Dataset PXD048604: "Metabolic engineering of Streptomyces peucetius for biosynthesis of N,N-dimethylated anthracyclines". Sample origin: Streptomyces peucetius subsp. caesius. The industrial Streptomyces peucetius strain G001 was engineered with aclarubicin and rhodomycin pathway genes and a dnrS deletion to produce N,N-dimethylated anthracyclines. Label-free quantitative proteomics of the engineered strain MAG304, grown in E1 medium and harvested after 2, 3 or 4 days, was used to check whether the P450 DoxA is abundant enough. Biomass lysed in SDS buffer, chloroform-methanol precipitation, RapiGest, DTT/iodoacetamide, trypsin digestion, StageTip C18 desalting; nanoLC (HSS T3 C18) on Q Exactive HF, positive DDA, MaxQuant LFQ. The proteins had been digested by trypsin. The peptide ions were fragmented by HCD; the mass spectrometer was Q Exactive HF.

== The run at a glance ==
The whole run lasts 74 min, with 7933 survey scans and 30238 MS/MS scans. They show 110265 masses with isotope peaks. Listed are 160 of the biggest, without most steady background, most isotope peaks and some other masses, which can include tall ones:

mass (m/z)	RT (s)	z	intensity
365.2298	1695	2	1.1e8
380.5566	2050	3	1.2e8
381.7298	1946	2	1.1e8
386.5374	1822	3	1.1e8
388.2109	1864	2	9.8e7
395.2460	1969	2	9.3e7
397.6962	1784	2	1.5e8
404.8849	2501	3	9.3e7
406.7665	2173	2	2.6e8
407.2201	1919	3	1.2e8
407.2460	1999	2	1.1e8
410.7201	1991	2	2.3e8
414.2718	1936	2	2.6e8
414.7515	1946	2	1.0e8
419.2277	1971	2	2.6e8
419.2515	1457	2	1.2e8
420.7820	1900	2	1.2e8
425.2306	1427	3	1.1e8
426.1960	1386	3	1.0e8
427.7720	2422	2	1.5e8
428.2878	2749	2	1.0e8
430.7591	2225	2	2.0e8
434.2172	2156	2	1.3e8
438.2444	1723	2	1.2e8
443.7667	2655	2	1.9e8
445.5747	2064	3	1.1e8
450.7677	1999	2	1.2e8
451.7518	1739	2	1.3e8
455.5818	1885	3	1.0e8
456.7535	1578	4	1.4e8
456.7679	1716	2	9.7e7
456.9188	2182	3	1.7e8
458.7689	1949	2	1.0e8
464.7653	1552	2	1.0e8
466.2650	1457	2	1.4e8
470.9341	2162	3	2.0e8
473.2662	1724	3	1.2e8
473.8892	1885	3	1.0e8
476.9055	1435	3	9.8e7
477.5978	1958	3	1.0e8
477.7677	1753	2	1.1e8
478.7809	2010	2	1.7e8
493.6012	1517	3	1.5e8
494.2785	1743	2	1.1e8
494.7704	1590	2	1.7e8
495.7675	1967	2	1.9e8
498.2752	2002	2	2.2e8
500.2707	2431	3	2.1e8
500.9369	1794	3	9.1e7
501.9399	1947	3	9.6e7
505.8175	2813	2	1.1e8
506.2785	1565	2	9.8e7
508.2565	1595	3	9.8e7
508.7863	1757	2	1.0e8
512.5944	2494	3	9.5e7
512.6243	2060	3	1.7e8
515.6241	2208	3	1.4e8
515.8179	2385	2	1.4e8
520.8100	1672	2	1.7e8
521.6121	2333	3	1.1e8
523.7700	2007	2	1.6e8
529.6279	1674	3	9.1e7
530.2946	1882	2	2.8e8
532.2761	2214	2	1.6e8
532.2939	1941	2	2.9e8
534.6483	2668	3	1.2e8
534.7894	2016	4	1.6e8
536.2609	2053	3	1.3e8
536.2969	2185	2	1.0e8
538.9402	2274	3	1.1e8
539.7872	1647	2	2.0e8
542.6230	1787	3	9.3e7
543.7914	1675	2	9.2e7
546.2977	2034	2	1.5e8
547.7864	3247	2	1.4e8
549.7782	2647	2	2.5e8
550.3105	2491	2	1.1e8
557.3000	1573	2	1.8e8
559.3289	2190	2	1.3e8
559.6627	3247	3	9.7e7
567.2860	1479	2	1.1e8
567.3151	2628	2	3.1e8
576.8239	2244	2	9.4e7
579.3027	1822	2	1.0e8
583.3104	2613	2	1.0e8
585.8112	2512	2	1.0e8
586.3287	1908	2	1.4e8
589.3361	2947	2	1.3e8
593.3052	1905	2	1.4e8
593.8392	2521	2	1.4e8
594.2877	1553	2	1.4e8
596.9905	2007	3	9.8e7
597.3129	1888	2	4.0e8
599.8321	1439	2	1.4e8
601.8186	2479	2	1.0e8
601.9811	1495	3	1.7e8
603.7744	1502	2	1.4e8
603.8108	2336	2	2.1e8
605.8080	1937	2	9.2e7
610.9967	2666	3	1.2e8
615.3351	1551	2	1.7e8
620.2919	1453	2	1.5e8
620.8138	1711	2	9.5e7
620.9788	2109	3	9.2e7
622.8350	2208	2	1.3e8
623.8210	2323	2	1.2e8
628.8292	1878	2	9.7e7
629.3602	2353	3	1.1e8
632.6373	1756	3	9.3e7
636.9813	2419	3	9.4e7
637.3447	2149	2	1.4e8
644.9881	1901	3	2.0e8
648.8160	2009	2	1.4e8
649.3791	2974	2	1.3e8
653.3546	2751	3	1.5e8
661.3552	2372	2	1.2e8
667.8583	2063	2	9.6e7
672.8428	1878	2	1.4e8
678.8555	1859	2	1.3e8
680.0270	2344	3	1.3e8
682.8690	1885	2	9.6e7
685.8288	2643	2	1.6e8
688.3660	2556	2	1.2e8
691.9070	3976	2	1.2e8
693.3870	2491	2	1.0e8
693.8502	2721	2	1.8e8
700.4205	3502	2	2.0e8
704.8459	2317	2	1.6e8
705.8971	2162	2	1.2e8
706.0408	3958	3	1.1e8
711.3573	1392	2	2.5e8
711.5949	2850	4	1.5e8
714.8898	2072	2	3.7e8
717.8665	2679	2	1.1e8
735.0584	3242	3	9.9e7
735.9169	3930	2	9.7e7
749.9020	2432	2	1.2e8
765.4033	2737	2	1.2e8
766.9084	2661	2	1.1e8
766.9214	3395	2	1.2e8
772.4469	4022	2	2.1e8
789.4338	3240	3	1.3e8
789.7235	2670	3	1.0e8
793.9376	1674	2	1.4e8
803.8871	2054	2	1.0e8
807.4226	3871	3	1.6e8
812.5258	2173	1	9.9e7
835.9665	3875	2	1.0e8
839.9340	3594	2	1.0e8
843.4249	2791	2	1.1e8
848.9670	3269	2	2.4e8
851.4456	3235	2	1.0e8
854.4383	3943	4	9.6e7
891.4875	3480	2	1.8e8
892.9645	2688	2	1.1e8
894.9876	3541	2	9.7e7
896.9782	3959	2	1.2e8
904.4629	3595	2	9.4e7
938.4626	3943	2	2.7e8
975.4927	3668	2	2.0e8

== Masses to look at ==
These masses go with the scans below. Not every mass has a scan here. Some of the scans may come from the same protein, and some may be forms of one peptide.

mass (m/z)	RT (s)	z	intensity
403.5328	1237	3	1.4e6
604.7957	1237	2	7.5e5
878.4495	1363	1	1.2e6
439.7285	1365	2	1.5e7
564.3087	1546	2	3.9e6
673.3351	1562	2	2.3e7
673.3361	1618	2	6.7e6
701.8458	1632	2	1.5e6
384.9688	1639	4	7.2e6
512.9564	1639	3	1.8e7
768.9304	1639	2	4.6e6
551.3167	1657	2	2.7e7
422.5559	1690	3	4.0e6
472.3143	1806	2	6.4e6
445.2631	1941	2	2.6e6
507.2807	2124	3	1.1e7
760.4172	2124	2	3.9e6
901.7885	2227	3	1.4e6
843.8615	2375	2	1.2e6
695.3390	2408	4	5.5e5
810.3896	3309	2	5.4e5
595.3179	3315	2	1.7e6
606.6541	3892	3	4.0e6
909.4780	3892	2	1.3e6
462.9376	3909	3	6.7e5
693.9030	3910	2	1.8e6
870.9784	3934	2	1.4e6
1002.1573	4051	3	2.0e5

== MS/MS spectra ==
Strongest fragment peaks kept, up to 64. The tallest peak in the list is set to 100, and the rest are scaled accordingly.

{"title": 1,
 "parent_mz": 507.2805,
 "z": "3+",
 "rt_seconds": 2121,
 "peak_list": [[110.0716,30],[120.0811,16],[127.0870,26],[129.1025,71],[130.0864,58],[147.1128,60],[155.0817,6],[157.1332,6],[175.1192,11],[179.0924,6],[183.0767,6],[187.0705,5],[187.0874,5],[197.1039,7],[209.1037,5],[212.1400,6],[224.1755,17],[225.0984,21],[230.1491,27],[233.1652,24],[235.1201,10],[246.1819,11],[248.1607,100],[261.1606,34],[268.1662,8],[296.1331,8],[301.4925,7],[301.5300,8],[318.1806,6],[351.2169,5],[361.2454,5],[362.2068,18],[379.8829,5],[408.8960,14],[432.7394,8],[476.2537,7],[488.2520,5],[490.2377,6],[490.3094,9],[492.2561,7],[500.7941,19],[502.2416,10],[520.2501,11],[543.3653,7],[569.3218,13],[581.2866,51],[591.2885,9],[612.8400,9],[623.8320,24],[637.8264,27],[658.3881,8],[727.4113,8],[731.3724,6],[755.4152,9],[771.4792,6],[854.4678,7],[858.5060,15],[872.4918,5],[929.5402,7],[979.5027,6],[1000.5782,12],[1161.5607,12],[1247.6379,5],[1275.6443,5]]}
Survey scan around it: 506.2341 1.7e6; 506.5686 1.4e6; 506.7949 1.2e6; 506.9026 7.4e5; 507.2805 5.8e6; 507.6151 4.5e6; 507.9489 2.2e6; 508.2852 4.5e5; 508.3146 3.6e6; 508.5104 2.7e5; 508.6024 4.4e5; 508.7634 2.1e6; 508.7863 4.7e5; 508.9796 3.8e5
Peptide matches:
1) (pyro)-QAISHAIDREGIVK | 99%
Fragment ions: {"imm. H": 110.0716, "y1-H2O": 129.1025, "y1-NH3": 130.0864, "y1": 147.1128, "a2": 155.0817, "b2": 183.0767, "y2": 246.1819, "a3": 268.1662, "SHA internal": 296.1331, "y6^2": 351.2169, "y11^3": 408.8960, "b9^2": 488.2520, "a5": 492.2561, "y9^2": 500.7941, "b5-H2O": 502.2416, "b5": 520.2501, "y10^2": 569.3218, "b11^2": 581.2866, "b6": 591.2885, "y11^2": 612.8400, "b12^2": 637.8264, "y8": 929.5402, "y9": 1000.5782, "b11": 1161.5607}

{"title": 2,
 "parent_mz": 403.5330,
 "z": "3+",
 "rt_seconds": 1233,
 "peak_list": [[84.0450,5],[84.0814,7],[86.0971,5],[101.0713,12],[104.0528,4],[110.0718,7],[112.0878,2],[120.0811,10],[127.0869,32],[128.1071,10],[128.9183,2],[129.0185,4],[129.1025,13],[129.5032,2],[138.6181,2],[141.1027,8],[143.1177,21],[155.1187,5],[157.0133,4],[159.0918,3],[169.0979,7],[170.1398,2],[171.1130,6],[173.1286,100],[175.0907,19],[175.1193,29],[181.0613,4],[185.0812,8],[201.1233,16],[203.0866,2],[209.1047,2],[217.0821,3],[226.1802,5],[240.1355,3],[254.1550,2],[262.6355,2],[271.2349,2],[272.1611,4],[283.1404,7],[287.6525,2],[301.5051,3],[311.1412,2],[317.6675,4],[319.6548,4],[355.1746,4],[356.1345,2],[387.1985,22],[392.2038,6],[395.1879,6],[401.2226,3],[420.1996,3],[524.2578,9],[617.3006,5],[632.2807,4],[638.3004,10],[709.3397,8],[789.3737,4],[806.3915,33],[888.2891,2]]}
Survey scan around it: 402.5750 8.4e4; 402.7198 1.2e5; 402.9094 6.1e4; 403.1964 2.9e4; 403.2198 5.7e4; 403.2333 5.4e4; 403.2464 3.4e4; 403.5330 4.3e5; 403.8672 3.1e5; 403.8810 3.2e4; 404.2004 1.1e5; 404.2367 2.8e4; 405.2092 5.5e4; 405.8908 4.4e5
Peptide matches:
1) TVAMPANHPDR | 99%
Fragment ions: {"imm. M": 104.0528, "imm. H": 110.0718, "imm. R-NH3": 112.0878, "PA-CO internal": 141.1027, "VA-CO internal": 143.1177, "PA internal": 169.0979, "VA internal": 171.1130, "a2": 173.1286, "AM-CO internal": 175.0907, "y1": 175.1193, "b2": 201.1233, "AM internal": 203.0866, "y4^2": 262.6355, "b3": 272.1611, "PAN internal": 283.1404, "y5-NH3^2": 311.1412, "y5^2": 319.6548, "y6^2": 355.1746, "y3": 387.1985, "y7-NH3^2": 395.1879, "PANH internal": 420.1996, "y4": 524.2578, "PANHPD internal": 632.2807, "y5": 638.3004, "y6": 709.3397, "y7": 806.3915}

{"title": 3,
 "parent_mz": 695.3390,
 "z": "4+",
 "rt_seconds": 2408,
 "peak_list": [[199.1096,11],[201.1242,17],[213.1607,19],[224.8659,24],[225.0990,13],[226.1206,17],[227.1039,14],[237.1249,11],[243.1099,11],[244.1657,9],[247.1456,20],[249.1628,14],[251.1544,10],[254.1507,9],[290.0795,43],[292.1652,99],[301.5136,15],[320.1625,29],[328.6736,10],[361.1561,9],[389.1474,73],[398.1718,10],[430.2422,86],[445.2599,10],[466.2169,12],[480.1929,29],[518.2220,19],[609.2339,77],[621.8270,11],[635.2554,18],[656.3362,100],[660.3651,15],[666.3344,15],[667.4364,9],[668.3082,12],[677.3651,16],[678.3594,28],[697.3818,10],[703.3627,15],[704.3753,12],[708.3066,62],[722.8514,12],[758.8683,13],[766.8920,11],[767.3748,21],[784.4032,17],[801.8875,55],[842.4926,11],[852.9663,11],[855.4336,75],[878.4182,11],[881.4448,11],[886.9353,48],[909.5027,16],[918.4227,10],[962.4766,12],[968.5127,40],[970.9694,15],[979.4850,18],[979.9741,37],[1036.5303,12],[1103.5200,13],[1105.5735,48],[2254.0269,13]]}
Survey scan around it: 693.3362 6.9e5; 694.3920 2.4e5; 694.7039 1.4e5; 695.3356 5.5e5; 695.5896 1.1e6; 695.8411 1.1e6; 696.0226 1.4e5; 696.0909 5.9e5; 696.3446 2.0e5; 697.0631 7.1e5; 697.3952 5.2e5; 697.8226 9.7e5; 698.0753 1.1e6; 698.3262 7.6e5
Peptide matches: not identified

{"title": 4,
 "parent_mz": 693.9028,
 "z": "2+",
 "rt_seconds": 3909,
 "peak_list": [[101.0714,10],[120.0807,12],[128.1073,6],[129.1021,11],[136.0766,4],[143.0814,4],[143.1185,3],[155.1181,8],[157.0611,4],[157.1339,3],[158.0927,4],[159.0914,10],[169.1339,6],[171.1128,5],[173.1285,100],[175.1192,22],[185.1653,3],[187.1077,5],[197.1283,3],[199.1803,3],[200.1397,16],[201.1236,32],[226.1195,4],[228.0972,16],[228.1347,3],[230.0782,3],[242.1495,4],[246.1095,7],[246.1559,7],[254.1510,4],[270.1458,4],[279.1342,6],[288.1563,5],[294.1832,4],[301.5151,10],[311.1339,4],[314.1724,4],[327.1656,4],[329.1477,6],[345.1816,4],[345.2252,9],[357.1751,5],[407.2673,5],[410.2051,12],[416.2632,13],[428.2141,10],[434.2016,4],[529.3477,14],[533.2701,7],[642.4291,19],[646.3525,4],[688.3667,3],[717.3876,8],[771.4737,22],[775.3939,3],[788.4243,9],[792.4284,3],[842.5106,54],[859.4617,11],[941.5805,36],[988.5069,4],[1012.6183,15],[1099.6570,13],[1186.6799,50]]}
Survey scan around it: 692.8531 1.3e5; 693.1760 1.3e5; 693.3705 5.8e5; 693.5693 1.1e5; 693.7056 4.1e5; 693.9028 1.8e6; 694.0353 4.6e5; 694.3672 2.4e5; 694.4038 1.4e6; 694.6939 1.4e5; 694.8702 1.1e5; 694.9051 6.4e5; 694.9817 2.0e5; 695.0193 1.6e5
Peptide matches:
1) TVSSAVAELLAVAR | 99%
Fragment ions: {"AV-CO internal": 143.1185, "y1-NH3": 158.0927, "AV internal": 171.1128, "a2": 173.1285, "y1": 175.1192, "VS internal": 187.1077, "b2": 201.1236, "SSA-H2O internal": 228.0972, "AVA internal": 242.1495, "SSA internal": 246.1095, "y2": 246.1559, "b3-H2O": 270.1458, "b3": 288.1563, "AEL internal": 314.1724, "y3": 345.2252, "b4-H2O": 357.1751, "y4": 416.2632, "b5-H2O": 428.2141, "y5": 529.3477, "y6": 642.4291, "y7": 771.4737, "y8": 842.5106, "y9": 941.5805, "y10": 1012.6183, "y11": 1099.6570, "y12": 1186.6799}

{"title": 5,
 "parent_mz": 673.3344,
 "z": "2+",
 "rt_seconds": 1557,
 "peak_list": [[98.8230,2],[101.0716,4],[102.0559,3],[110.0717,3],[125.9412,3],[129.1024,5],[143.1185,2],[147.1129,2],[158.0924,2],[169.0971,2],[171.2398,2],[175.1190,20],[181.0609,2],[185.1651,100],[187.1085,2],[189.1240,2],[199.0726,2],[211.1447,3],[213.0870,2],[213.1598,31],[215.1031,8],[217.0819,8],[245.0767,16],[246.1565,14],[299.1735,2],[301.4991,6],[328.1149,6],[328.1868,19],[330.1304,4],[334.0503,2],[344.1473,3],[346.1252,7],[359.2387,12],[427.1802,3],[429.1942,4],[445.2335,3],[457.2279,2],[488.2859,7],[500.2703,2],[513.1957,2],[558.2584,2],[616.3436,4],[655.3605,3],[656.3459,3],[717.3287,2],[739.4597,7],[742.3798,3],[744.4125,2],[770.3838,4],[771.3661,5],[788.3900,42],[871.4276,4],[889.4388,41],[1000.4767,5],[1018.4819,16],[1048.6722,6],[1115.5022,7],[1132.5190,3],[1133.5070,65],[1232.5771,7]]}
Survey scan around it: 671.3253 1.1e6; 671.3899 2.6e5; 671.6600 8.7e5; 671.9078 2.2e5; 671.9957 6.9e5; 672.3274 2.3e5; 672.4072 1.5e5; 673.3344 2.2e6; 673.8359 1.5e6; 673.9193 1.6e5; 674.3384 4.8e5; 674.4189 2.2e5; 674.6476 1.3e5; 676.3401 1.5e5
Peptide matches:
1) LVDETNGEELAR | 99%
Fragment ions: {"imm. E": 102.0559, "y1-NH3": 158.0924, "y1": 175.1190, "a2": 185.1651, "VD-CO internal": 187.1085, "b2": 213.1598, "VD internal": 215.1031, "DE-CO internal": 217.0819, "DE internal": 245.0767, "y2": 246.1565, "DET-H2O internal": 328.1149, "b3": 328.1868, "VDE internal": 344.1473, "DET internal": 346.1252, "y3": 359.2387, "b4": 457.2279, "y4": 488.2859, "y7-H2O": 770.3838, "y7-NH3": 771.3661, "y7": 788.3900, "y8-H2O": 871.4276, "y8": 889.4388, "y9-H2O": 1000.4767, "y9": 1018.4819, "y10-H2O": 1115.5022, "y10": 1133.5070, "y11": 1232.5771}

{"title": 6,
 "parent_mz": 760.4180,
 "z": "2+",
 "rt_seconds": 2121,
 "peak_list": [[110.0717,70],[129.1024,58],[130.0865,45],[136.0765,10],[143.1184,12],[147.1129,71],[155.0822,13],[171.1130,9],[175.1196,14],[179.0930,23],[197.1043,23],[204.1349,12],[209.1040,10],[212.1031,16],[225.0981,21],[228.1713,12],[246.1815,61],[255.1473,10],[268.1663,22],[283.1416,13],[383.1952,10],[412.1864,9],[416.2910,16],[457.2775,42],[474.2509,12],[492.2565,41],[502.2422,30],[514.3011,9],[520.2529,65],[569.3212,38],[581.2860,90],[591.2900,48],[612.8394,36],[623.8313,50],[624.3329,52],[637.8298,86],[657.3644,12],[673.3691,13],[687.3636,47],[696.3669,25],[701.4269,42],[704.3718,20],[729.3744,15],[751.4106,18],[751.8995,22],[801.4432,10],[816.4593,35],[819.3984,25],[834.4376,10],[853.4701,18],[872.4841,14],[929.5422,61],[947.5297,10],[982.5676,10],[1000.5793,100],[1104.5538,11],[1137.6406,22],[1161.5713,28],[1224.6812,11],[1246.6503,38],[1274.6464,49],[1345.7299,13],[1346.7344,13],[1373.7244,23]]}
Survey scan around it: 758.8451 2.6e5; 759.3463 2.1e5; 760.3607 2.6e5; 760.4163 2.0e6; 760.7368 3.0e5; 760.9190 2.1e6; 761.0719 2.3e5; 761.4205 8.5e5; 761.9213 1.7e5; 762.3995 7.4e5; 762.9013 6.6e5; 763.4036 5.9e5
Same neutral mass as scan 1, in a different charge state and at about the same time. Shared peaks include that scan's b11^2, b12^2, y1, y2, y8, y9, y10^2 and y11^2.
Peptide matches:
1) (pyro)-QAISHAIDREGIVK | 99%
Fragment ions: {"imm. H": 110.0717, "y1-H2O": 129.1024, "y1-NH3": 130.0865, "GI-CO internal": 143.1184, "y1": 147.1129, "a2": 155.0822, "GI internal": 171.1130, "SH-CO internal": 197.1043, "HA internal": 209.1040, "SH internal": 225.0981, "y2-H2O": 228.1713, "y2": 246.1815, "a3": 268.1663, "b4": 383.1952, "y4": 416.2910, "a5": 492.2565, "b5-H2O": 502.2422, "b5": 520.2529, "y10^2": 569.3212, "b11^2": 581.2860, "b6": 591.2900, "y11^2": 612.8394, "b12^2": 637.8298, "b13^2": 687.3636, "y6": 701.4269, "b7": 704.3718, "p-H2O^2": 751.4106, "p-NH3^2": 751.8995, "y7": 816.4593, "b8": 819.3984, "y8": 929.5422, "y9-H2O": 982.5676, "y9": 1000.5793, "b10": 1104.5538, "y10": 1137.6406, "b11": 1161.5713, "y11": 1224.6812, "a12": 1246.6503, "b12": 1274.6464, "a13": 1345.7299, "a13 13C": 1346.7344, "b13": 1373.7244}

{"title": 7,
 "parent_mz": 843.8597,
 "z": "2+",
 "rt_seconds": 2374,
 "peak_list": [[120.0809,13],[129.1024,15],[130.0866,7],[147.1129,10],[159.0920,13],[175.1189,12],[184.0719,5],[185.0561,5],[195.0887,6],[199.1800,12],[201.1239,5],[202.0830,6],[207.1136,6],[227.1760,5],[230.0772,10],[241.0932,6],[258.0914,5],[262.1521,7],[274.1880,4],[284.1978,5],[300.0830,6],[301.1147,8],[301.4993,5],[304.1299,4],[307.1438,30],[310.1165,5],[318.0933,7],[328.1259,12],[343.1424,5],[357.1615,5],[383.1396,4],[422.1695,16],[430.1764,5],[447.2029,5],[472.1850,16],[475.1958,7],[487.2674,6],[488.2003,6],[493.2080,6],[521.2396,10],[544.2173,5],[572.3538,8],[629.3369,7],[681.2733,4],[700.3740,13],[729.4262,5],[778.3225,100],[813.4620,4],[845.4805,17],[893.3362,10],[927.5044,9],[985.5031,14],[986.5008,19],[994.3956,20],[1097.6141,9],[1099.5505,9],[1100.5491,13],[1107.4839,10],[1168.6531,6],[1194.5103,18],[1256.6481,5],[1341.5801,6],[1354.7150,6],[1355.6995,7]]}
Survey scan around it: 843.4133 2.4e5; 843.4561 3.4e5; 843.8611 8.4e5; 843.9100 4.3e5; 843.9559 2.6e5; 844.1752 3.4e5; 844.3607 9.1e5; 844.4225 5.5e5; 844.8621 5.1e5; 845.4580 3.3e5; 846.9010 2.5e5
Peptide matches:
1) GGSGSFSLTDPC(cam)VDC(cam)K | 99%
Fragment ions: {"imm. F": 120.0809, "y1-H2O": 129.1024, "y1-NH3": 130.0866, "y1": 147.1129, "b3-H2O": 184.0719, "SL internal": 201.1239, "b3": 202.0830, "b4-H2O": 241.0932, "PC(cam) internal": 258.0914, "y2": 307.1438, "b5-H2O": 328.1259, "PC(cam)V internal": 357.1615, "y3": 422.1695, "DPC(cam)V internal": 472.1850, "b6-H2O": 475.1958, "b6": 493.2080, "y4": 521.2396, "y5": 681.2733, "y6": 778.3225, "y8": 994.3956, "y9": 1107.4839, "y10": 1194.5103, "y11": 1341.5801}
Probable second peptide in the scan: DSDLGVNPSNDGNIIR/2 at m/z 843.41, with y1 175.1189, b3 318.0933, b5 488.2003, y5 572.3538, y9 985.5031, y10 1099.5505

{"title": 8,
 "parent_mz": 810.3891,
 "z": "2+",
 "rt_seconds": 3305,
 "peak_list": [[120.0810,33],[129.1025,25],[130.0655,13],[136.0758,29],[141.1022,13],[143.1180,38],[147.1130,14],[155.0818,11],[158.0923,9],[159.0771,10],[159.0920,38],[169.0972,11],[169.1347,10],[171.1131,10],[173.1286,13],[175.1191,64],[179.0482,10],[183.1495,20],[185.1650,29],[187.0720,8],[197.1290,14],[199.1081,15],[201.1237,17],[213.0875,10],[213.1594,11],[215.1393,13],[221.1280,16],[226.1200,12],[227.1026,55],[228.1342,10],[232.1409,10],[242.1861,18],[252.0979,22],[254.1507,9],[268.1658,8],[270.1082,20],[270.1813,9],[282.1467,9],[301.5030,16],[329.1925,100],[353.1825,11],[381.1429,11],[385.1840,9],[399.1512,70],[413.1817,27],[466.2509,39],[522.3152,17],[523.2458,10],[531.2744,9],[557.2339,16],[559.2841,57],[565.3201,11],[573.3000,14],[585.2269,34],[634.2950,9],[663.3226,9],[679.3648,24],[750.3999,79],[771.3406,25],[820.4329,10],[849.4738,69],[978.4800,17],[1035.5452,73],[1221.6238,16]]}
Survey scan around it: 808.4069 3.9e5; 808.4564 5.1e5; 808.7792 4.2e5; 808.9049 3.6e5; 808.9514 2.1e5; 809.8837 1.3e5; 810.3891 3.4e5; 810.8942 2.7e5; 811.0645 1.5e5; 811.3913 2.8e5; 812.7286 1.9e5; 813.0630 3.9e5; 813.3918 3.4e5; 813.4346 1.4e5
Peptide matches: unknown

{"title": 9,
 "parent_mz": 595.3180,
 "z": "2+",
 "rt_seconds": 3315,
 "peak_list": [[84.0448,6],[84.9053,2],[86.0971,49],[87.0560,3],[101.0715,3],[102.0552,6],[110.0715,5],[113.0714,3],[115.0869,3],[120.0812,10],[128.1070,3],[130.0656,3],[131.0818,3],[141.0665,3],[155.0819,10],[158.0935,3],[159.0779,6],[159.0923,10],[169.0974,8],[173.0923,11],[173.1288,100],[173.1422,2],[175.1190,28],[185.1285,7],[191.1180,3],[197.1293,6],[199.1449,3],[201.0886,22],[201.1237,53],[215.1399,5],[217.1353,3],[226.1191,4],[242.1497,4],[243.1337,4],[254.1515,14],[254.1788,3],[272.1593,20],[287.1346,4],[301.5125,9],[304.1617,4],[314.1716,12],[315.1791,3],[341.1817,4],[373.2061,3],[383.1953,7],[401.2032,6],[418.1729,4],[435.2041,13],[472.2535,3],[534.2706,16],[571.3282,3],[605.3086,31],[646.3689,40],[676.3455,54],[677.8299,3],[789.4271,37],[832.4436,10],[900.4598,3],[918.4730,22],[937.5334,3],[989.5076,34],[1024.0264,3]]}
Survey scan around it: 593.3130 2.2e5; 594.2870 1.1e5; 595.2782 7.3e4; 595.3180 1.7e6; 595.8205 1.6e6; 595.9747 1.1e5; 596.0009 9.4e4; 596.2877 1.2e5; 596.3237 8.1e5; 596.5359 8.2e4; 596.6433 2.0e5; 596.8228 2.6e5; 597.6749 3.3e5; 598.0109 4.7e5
Peptide matches:
1) SLAELAAVMER | 99%
Fragment ions: {"imm. E-H2O": 84.0448, "imm. L/I": 86.0971, "imm. E": 102.0552, "y1-NH3": 158.0935, "AE-CO internal": 173.0923, "a2": 173.1288, "y1": 175.1190, "LA internal": 185.1285, "AE internal": 201.0886, "b2": 201.1237, "EL-CO internal": 215.1399, "AAV internal": 242.1497, "EL internal": 243.1337, "b3-H2O": 254.1515, "b3": 272.1593, "y2-NH3": 287.1346, "y2": 304.1617, "LAE internal": 314.1716, "a4": 373.2061, "b4-H2O": 383.1953, "b4": 401.2032, "y3-NH3": 418.1729, "y3": 435.2041, "y4": 534.2706, "y5": 605.3086, "y6": 676.3455, "y7": 789.4271, "y8-H2O": 900.4598, "y8": 918.4730, "y9": 989.5076}

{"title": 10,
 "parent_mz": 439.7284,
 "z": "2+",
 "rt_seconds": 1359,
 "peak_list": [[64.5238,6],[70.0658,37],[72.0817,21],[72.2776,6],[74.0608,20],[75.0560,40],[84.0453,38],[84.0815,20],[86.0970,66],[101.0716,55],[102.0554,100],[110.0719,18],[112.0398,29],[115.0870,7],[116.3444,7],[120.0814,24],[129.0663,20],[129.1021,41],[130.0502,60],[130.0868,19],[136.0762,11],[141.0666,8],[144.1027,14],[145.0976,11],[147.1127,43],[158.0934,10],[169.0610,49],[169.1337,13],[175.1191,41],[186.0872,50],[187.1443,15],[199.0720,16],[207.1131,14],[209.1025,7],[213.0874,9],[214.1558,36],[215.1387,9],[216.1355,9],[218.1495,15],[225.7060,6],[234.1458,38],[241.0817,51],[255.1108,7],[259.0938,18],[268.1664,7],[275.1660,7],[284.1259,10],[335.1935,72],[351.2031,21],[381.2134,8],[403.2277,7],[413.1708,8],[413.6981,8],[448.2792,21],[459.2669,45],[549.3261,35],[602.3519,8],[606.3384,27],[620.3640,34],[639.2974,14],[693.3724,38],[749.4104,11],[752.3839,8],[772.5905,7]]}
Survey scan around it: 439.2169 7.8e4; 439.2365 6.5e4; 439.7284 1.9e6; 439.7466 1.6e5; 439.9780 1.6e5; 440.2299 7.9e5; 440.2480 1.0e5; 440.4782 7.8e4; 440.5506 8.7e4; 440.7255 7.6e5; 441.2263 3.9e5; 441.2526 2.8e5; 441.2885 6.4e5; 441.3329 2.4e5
Peptide matches:
1) (ac)-SEATITSK | 99%
Fragment ions: {"imm. T": 74.0608, "imm. E-H2O": 84.0453, "imm. K-NH3": 84.0815, "imm. L/I": 86.0970, "a1": 102.0554, "y1-H2O": 129.1021, "b1": 130.0502, "y1-NH3": 130.0868, "y1": 147.1127, "y2-H2O": 216.1355, "y2": 234.1458, "b2-H2O": 241.0817, "b2": 259.0938, "y5^2": 275.1660, "y3": 335.1935, "b4-H2O": 413.1708, "y4": 448.2792, "y5": 549.3261, "y6-H2O": 602.3519, "y6": 620.3640, "y7": 749.4104}

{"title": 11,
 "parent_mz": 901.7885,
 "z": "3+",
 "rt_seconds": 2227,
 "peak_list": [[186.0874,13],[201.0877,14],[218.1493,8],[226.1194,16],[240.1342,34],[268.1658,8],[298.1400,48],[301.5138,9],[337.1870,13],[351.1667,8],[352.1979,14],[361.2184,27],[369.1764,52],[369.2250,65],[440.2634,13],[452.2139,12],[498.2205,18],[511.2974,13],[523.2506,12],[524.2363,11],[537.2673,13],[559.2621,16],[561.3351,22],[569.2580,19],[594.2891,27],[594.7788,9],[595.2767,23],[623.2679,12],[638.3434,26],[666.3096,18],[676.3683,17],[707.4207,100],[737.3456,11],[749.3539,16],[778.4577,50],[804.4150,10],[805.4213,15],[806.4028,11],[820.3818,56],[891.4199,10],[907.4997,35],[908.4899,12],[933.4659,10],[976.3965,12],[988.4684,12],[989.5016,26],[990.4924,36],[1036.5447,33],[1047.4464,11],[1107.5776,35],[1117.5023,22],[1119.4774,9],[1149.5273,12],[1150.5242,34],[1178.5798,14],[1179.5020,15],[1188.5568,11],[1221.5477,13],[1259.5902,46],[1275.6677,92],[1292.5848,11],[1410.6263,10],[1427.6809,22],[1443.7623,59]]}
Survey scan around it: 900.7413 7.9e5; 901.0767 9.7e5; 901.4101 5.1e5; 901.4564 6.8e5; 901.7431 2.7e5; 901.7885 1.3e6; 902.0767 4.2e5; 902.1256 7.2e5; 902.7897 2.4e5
Peptide matches:
1) APAEPQPEPAEAAPAPAAEEAPVAAPPR via the M+1 peak | 99%
Fragment ions: {"AE internal": 201.0877, "PQ internal": 226.1194, "b3": 240.1342, "APV internal": 268.1658, "PAE internal": 298.1400, "APAP internal": 337.1870, "b4-H2O": 351.1667, "y3-NH3": 352.1979, "b4": 369.1764, "y3": 369.2250, "y4": 440.2634, "EPQP internal": 452.2139, "PAAEE internal": 498.2205, "y5": 511.2974, "PAEPQ internal": 523.2506, "PEPAE internal": 524.2363, "PAEAAP internal": 537.2673, "PAAEEA internal": 569.2580, "b6": 594.2891, "PEPAEA internal": 595.2767, "y13^2": 638.3434, "y7": 707.4207, "y8": 778.4577, "b8": 820.3818, "y9": 907.4997, "y20-NH3^2": 933.4659, "b10": 988.4684, "y10": 1036.5447, "y11": 1107.5776, "b12": 1188.5568, "b13": 1259.5902, "y13": 1275.6677, "b15": 1427.6809, "y15": 1443.7623}

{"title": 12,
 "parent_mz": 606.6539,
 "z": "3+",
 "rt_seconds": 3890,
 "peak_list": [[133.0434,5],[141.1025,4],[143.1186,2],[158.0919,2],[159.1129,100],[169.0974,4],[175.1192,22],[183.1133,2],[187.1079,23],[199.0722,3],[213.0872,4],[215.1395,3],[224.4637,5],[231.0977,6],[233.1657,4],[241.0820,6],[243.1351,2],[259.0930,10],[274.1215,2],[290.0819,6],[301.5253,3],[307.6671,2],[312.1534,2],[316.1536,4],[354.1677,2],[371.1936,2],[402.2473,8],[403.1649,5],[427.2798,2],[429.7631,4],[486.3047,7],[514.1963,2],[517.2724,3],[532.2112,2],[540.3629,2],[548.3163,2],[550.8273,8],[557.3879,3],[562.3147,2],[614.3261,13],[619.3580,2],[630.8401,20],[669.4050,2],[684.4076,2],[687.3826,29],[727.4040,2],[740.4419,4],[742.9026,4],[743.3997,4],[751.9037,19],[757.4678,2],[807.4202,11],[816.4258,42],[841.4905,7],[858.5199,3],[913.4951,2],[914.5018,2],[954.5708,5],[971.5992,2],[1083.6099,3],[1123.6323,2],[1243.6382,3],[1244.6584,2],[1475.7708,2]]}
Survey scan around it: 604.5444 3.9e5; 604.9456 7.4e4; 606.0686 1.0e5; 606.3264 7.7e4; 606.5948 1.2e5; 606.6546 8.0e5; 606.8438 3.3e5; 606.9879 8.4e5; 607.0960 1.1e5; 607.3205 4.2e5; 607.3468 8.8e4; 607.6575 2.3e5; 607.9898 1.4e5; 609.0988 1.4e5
Peptide matches:
1) SVEELC(cam)ELTAELLRR | 99%
Fragment ions: {"imm. C(cam)": 133.0434, "y1-NH3": 158.0919, "a2": 159.1129, "b2-H2O": 169.0974, "y1": 175.1192, "b2": 187.1079, "LT internal": 215.1395, "EE-CO internal": 231.0977, "EE-H2O internal": 241.0820, "EL internal": 243.1351, "EE internal": 259.0930, "LC(cam) internal": 274.1215, "C(cam)E internal": 290.0819, "b3": 316.1536, "ELC(cam) internal": 403.1649, "y3-NH3": 427.2798, "y7^2": 429.7631, "y8^2": 486.3047, "EELC(cam) internal": 532.2112, "y4-NH3": 540.3629, "y9^2": 550.8273, "y4": 557.3879, "y10^2": 630.8401, "y5-NH3": 669.4050, "y11^2": 687.3826, "y6-NH3": 740.4419, "y12-H2O^2": 742.9026, "y12-H2O^2 13C": 743.3997, "y12^2": 751.9037, "y6": 757.4678, "y13-H2O^2": 807.4202, "y13^2": 816.4258, "y7-NH3": 841.4905, "y7": 858.5199, "y8-NH3": 954.5708, "y8": 971.5992, "y9-NH3": 1083.6099, "y10-NH3": 1243.6382}

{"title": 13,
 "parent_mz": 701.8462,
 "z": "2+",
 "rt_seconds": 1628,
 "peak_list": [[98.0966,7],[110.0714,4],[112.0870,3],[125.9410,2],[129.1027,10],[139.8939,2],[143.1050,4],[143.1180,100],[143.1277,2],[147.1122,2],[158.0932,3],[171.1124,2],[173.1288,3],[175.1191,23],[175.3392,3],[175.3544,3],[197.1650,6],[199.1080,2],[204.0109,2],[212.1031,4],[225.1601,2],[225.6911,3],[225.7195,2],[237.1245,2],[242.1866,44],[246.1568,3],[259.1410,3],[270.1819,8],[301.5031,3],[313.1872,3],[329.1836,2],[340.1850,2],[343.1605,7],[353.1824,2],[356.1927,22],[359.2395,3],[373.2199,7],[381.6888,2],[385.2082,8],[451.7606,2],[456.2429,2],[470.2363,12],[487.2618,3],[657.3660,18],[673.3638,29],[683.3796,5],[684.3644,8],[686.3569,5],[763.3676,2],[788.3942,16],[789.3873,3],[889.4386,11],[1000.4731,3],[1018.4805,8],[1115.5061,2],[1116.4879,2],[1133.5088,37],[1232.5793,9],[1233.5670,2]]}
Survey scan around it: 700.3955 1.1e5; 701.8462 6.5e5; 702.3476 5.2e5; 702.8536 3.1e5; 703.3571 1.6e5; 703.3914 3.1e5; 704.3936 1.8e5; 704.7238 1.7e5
Against scan 5, the neutral mass is about 57.02 Da heavier. Shared peaks include scan 5's y1, y2, y3, y7, y8, y9, y10 and y11. Moved by the same mass: that scan's b2 to 270.1819, b3 to 385.2082.
Peptide matches:
1) (cam)-LVDETNGEELAR | 80%
Fragment ions: {"imm. R-NH3": 112.0870, "a1": 143.1180, "y1-NH3": 158.0932, "b1": 171.1124, "y1": 175.1191, "a2": 242.1866, "y2": 246.1568, "b2": 270.1819, "y3": 359.2395, "b3": 385.2082, "y7": 788.3942, "y8": 889.4386, "y9-H2O": 1000.4731, "y9": 1018.4805, "y10-H2O": 1115.5061, "y10-NH3": 1116.4879, "y10": 1133.5088, "y11": 1232.5793}

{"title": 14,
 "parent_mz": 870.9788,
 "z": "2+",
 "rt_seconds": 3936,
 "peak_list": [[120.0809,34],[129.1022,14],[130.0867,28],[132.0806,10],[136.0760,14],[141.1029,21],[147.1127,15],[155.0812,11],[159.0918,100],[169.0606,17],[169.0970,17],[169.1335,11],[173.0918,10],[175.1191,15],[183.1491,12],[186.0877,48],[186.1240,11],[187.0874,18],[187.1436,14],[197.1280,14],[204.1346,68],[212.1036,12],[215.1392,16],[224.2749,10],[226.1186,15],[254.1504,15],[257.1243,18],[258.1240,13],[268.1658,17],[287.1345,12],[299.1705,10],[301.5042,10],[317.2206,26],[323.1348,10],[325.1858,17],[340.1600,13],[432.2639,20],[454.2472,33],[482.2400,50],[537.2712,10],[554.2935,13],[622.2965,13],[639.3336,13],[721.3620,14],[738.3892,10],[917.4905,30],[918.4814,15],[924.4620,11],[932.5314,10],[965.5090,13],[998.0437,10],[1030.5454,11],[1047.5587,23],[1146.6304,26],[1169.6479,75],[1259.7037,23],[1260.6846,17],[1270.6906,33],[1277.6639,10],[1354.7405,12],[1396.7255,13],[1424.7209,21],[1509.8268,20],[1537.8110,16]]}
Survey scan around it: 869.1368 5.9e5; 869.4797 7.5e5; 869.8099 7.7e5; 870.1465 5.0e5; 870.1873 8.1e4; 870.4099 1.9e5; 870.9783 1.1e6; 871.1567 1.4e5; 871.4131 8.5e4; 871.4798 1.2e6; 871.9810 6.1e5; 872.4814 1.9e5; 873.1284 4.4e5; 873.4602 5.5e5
Peptide matches:
1) GQATLTPLGNWAVWVK | 90%
Fragment ions: {"y1-H2O": 129.1022, "y1-NH3": 130.0867, "y1": 147.1127, "imm. W": 159.0918, "b2-NH3": 169.0606, "b2": 186.0877, "b3": 257.1243, "PLG internal": 268.1658, "b4-H2O": 340.1600, "y3": 432.2639, "b6-H2O": 554.2935, "y10": 1169.6479, "y11": 1270.6906}

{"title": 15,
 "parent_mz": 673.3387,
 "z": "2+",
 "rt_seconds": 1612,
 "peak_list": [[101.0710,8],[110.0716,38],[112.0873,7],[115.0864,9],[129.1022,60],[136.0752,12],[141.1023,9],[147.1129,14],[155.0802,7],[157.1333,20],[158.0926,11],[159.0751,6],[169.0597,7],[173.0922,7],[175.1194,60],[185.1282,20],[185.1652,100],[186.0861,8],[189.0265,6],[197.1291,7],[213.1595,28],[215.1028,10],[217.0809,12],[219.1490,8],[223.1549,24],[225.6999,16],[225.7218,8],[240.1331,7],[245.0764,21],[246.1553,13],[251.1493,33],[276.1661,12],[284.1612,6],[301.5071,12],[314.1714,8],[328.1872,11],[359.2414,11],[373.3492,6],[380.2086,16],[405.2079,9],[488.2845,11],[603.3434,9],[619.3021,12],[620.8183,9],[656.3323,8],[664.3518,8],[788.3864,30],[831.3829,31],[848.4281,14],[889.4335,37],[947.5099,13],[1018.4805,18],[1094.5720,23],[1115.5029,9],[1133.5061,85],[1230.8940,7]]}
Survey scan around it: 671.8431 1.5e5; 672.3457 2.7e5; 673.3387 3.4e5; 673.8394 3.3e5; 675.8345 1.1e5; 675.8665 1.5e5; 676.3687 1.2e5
The same precursor as scan 5. Recurring here: scan 5's y1, y2, y3, y4, y7, y8, y9 and y10.
Peptide matches:
1) LVDETNGEELAR | 90%
Fragment ions: {"imm. R-NH3": 112.0873, "LA-CO internal": 157.1333, "y1-NH3": 158.0926, "y1": 175.1194, "LA internal": 185.1282, "a2": 185.1652, "b2": 213.1595, "VD internal": 215.1028, "DE-CO internal": 217.0809, "DE internal": 245.0764, "y2": 246.1553, "ELA internal": 314.1714, "b3": 328.1872, "y3": 359.2414, "y4": 488.2845, "y6-H2O": 656.3323, "y7": 788.3864, "y8": 889.4335, "y9": 1018.4805, "y10-H2O": 1115.5029, "y10": 1133.5061}

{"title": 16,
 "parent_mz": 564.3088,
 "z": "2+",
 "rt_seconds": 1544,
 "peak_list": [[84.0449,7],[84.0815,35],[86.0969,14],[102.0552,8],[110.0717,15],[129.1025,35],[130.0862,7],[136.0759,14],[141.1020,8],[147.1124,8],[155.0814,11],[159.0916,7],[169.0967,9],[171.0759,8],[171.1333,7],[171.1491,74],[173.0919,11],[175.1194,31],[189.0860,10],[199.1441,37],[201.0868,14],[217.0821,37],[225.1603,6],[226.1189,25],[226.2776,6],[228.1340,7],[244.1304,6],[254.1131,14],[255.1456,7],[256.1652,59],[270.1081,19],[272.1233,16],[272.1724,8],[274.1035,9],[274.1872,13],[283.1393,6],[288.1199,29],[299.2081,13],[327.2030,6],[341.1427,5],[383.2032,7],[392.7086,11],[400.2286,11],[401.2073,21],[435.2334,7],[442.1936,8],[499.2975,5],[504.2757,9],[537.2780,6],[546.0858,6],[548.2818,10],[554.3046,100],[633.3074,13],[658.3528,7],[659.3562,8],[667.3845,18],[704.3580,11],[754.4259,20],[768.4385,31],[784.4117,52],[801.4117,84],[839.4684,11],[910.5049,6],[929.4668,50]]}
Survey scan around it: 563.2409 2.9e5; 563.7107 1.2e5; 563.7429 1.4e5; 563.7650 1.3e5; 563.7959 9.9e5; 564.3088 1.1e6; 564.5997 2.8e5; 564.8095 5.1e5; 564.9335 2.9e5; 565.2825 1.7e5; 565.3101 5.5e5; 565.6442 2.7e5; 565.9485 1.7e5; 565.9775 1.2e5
Peptide matches:
1) VVGAPAETEVR | 99%
Fragment ions: {"imm. E-H2O": 84.0449, "imm. E": 102.0552, "a2": 171.1491, "y1": 175.1194, "b2": 199.1441, "GAP internal": 226.1189, "VGA internal": 228.1340, "b3": 256.1652, "y2": 274.1872, "a4": 299.2081, "b4": 327.2030, "y7^2": 401.2073, "y4": 504.2757, "y6": 704.3580, "y7": 801.4117, "y9": 929.4668}

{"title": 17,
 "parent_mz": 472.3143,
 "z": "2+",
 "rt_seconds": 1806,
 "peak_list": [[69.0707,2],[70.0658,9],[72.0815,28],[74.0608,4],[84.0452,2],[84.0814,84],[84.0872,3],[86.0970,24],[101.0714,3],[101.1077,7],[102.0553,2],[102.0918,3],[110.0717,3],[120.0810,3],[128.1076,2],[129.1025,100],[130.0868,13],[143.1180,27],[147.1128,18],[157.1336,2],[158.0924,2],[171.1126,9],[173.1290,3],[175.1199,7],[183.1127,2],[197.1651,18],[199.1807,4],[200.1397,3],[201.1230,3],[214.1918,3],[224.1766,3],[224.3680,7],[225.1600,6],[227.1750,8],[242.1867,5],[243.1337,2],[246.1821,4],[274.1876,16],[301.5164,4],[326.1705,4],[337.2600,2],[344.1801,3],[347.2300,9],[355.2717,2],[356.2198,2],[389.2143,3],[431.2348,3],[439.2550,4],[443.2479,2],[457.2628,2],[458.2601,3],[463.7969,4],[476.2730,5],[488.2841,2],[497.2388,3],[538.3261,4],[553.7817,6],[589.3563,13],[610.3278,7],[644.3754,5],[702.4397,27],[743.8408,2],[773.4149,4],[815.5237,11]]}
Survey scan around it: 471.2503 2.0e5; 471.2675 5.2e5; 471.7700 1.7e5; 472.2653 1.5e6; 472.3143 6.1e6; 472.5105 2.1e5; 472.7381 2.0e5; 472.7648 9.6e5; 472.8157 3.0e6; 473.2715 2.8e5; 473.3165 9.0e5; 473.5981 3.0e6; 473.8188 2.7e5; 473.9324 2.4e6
Peptide matches:
1) KIILETVK | 99%
Fragment ions: {"imm. V": 72.0815, "imm. T": 74.0608, "imm. E-H2O": 84.0452, "imm. K-NH3": 84.0814, "imm. L/I": 86.0970, "a1": 101.1077, "imm. E": 102.0553, "y1-H2O": 129.1025, "y1-NH3": 130.0868, "y1": 147.1128, "a2": 214.1918, "b2-H2O": 224.1766, "b2-NH3": 225.1600, "b2": 242.1867, "y2": 246.1821, "LET-H2O internal": 326.1705, "b3-H2O": 337.2600, "LET internal": 344.1801, "y3": 347.2300, "b3": 355.2717, "ILE internal": 356.2198, "LETV internal": 443.2479, "ILET internal": 457.2628, "y4-H2O": 458.2601, "p-NH3^2": 463.7969, "y4": 476.2730, "y5": 589.3563, "y6": 702.4397, "y7": 815.5237}

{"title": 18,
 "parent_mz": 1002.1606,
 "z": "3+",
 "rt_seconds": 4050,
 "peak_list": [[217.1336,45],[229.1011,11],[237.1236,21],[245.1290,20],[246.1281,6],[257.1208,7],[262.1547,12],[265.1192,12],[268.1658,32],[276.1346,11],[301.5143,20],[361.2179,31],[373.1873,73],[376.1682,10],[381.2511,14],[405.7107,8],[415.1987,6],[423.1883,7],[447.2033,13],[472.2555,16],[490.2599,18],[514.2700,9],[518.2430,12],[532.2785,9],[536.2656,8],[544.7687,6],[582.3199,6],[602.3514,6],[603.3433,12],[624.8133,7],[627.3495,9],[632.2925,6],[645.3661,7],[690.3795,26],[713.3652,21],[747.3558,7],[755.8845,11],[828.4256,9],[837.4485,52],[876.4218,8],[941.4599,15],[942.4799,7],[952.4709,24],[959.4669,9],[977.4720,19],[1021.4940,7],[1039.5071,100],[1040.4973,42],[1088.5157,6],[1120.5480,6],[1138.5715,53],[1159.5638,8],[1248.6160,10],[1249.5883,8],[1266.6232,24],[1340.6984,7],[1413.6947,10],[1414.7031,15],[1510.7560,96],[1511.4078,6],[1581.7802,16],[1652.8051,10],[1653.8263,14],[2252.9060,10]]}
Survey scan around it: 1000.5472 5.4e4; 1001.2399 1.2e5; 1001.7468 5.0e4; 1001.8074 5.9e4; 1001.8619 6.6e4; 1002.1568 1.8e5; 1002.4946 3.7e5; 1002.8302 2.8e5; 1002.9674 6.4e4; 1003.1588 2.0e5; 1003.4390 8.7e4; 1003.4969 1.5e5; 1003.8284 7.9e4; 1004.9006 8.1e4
Peptide matches:
1) TYPAVLGSGMPMFAAPFQVSDFSLESVR | 99%
Fragment ions: {"PF-CO internal": 217.1336, "MP internal": 229.1011, "a2": 237.1236, "PF internal": 245.1290, "b2": 265.1192, "PAV internal": 268.1658, "FQ internal": 276.1346, "y3": 361.2179, "PFQ internal": 373.1873, "PMF internal": 376.1682, "PAVL internal": 381.2511, "b4-H2O": 415.1987, "PMFA internal": 447.2033, "y4-H2O": 472.2555, "y4": 490.2599, "b5-H2O": 514.2700, "PMFAA internal": 518.2430, "b5": 532.2785, "y5": 603.3433, "y11-H2O^2": 624.8133, "b6-H2O": 627.3495, "b6": 645.3661, "y6": 690.3795, "y13-NH3^2": 747.3558, "y13^2": 755.8845, "b9-H2O": 828.4256, "y7": 837.4485, "y8": 952.4709, "b10-H2O": 959.4669, "b10": 977.4720, "y9-H2O": 1021.4940, "y9": 1039.5071, "y10-H2O": 1120.5480, "y10": 1138.5715, "y11-H2O": 1248.6160, "y11-NH3": 1249.5883, "y11": 1266.6232, "y12": 1413.6947, "y12 13C": 1414.7031, "y13": 1510.7560, "y14": 1581.7802, "y15": 1652.8051}

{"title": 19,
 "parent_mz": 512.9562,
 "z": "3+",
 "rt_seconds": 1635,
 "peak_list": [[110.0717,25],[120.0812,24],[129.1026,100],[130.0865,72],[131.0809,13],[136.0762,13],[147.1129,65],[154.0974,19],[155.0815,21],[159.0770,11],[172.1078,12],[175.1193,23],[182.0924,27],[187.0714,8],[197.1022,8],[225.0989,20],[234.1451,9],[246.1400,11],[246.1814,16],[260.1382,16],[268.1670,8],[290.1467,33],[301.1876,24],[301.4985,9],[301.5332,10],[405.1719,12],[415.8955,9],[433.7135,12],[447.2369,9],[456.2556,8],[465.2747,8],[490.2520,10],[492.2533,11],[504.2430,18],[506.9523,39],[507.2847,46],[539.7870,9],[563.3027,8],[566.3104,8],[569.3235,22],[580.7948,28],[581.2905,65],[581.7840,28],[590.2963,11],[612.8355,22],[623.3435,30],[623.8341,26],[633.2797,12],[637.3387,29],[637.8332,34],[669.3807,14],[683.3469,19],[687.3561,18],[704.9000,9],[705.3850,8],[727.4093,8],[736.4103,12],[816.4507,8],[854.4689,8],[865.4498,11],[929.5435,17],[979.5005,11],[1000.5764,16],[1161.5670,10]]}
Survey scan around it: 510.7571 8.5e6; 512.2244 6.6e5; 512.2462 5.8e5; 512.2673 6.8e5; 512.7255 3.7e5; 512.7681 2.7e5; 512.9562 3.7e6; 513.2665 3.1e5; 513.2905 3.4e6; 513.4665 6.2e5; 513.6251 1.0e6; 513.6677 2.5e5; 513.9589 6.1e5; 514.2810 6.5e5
Relative to scan 6, the neutral mass is about 17.03 Da heavier. Shared peaks include scan 6's y1, y2, y7, y8, y9, y10^2 and y11^2.
Peptide matches:
1) QAISHAIDREGIVK | 99%
Fragment ions: {"imm. H": 110.0717, "y1-H2O": 129.1026, "y1-NH3": 130.0865, "y1": 147.1129, "EG-CO internal": 159.0770, "a2": 172.1078, "b2-H2O": 182.0924, "EG internal": 187.0714, "SH-CO internal": 197.1022, "SH internal": 225.0989, "y2": 246.1814, "b5-H2O^2": 260.1382, "AIDR internal": 456.2556, "y8^2": 465.2747, "p-H2O^3": 506.9523, "p-NH3^3": 507.2847, "y10^2": 569.3235, "b11-H2O^2": 580.7948, "b11-NH3^2": 581.2905, "y11^2": 612.8355, "b12-H2O^2": 637.3387, "b12-NH3^2": 637.8332, "y12^2": 669.3807, "b13-NH3^2": 687.3561, "y13^2": 704.9000, "y7": 816.4507, "y8": 929.5435, "y9": 1000.5764, "b11-NH3": 1161.5670}

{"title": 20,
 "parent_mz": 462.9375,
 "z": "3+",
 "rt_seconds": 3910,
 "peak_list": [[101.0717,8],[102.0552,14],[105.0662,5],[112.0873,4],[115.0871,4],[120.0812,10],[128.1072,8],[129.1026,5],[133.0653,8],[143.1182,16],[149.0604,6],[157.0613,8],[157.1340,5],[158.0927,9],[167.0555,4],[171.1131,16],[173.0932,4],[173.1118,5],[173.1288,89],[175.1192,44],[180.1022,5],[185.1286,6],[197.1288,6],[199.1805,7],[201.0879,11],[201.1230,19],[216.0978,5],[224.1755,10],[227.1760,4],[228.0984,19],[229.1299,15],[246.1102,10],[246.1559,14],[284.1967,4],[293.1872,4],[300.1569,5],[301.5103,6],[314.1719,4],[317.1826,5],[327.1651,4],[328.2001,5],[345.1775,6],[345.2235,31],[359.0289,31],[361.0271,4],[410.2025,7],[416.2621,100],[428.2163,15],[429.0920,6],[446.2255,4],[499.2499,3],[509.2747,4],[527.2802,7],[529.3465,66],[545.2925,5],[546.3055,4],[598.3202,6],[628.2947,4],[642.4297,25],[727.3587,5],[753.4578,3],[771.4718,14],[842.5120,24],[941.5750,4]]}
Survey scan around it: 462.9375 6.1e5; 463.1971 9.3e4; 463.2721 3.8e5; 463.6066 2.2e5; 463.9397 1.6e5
The same neutral mass as scan 4, in a different charge state and at about the same time. The peaks in common include that scan's y2, y3, y4, y5, y6, y7, y8 and y9.
Peptide matches:
1) TVSSAVAELLAVAR | 99%
Fragment ions: {"imm. E": 102.0552, "imm. R-NH3": 112.0873, "AV-CO internal": 143.1182, "LA-CO internal": 157.1340, "y1-NH3": 158.0927, "AV internal": 171.1131, "AE-CO internal": 173.0932, "a2": 173.1288, "y1": 175.1192, "LA internal": 185.1286, "LL-CO internal": 199.1805, "AE internal": 201.0879, "b2": 201.1230, "LL internal": 227.1760, "SSA-H2O internal": 228.0984, "y2-NH3": 229.1299, "SSA internal": 246.1102, "y2": 246.1559, "LAV internal": 284.1967, "VAE internal": 300.1569, "AEL internal": 314.1719, "y3-NH3": 328.2001, "VSSA internal": 345.1775, "y3": 345.2235, "y4": 416.2621, "b5-H2O": 428.2163, "b5": 446.2255, "b6-H2O": 527.2802, "y5": 529.3465, "b6": 545.2925, "b7-H2O": 598.3202, "y6": 642.4297, "b8-H2O": 727.3587, "y7-H2O": 753.4578, "y7": 771.4718, "y8": 842.5120, "y9": 941.5750}

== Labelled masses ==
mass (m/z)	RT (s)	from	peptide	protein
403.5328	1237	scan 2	TVAMPANHPDR	-
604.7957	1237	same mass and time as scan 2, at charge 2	TVAMPANHPDR	-
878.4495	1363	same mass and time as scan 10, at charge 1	(ac)-SEATITSK	-
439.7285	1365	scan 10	(ac)-SEATITSK	-
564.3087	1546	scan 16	VVGAPAETEVR	PBS lyase (A0ABY6I376)
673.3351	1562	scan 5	LVDETNGEELAR	-
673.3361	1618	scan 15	LVDETNGEELAR	-
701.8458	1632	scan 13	(cam)-LVDETNGEELAR (uncertain)	-
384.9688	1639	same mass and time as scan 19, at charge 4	QAISHAIDREGIVK	-
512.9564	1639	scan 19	QAISHAIDREGIVK	-
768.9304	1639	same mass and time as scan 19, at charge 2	QAISHAIDREGIVK	-
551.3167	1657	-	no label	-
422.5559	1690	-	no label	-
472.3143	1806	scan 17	KIILETVK	-
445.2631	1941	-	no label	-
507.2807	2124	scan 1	(pyro)-QAISHAIDREGIVK	-
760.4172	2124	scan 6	(pyro)-QAISHAIDREGIVK	-
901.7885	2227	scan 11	APAEPQPEPAEAAPAPAAEEAPVAAPPR via the M+1 peak	-
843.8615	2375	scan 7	GGSGSFSLTDPC(cam)VDC(cam)K	dnaJ
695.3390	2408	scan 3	no label	-
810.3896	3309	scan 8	no label	-
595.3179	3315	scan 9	SLAELAAVMER	-
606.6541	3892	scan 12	SVEELC(cam)ELTAELLRR	-
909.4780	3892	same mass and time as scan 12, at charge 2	SVEELC(cam)ELTAELLRR	-
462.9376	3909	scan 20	TVSSAVAELLAVAR	PBS lyase (A0ABY6I376)
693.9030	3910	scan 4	TVSSAVAELLAVAR	PBS lyase (A0ABY6I376)
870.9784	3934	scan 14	GQATLTPLGNWAVWVK	PBS lyase (A0ABY6I376)
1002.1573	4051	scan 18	TYPAVLGSGMPMFAAPFQVSDFSLESVR	-

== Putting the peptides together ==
- Scans 4, 14, 16 and 20: 3 peptides of PBS lyase (OGH68_08030, A0ABY6I376). These scans cover residues 217-232, 278-291 and 307-317 of its 432 residues.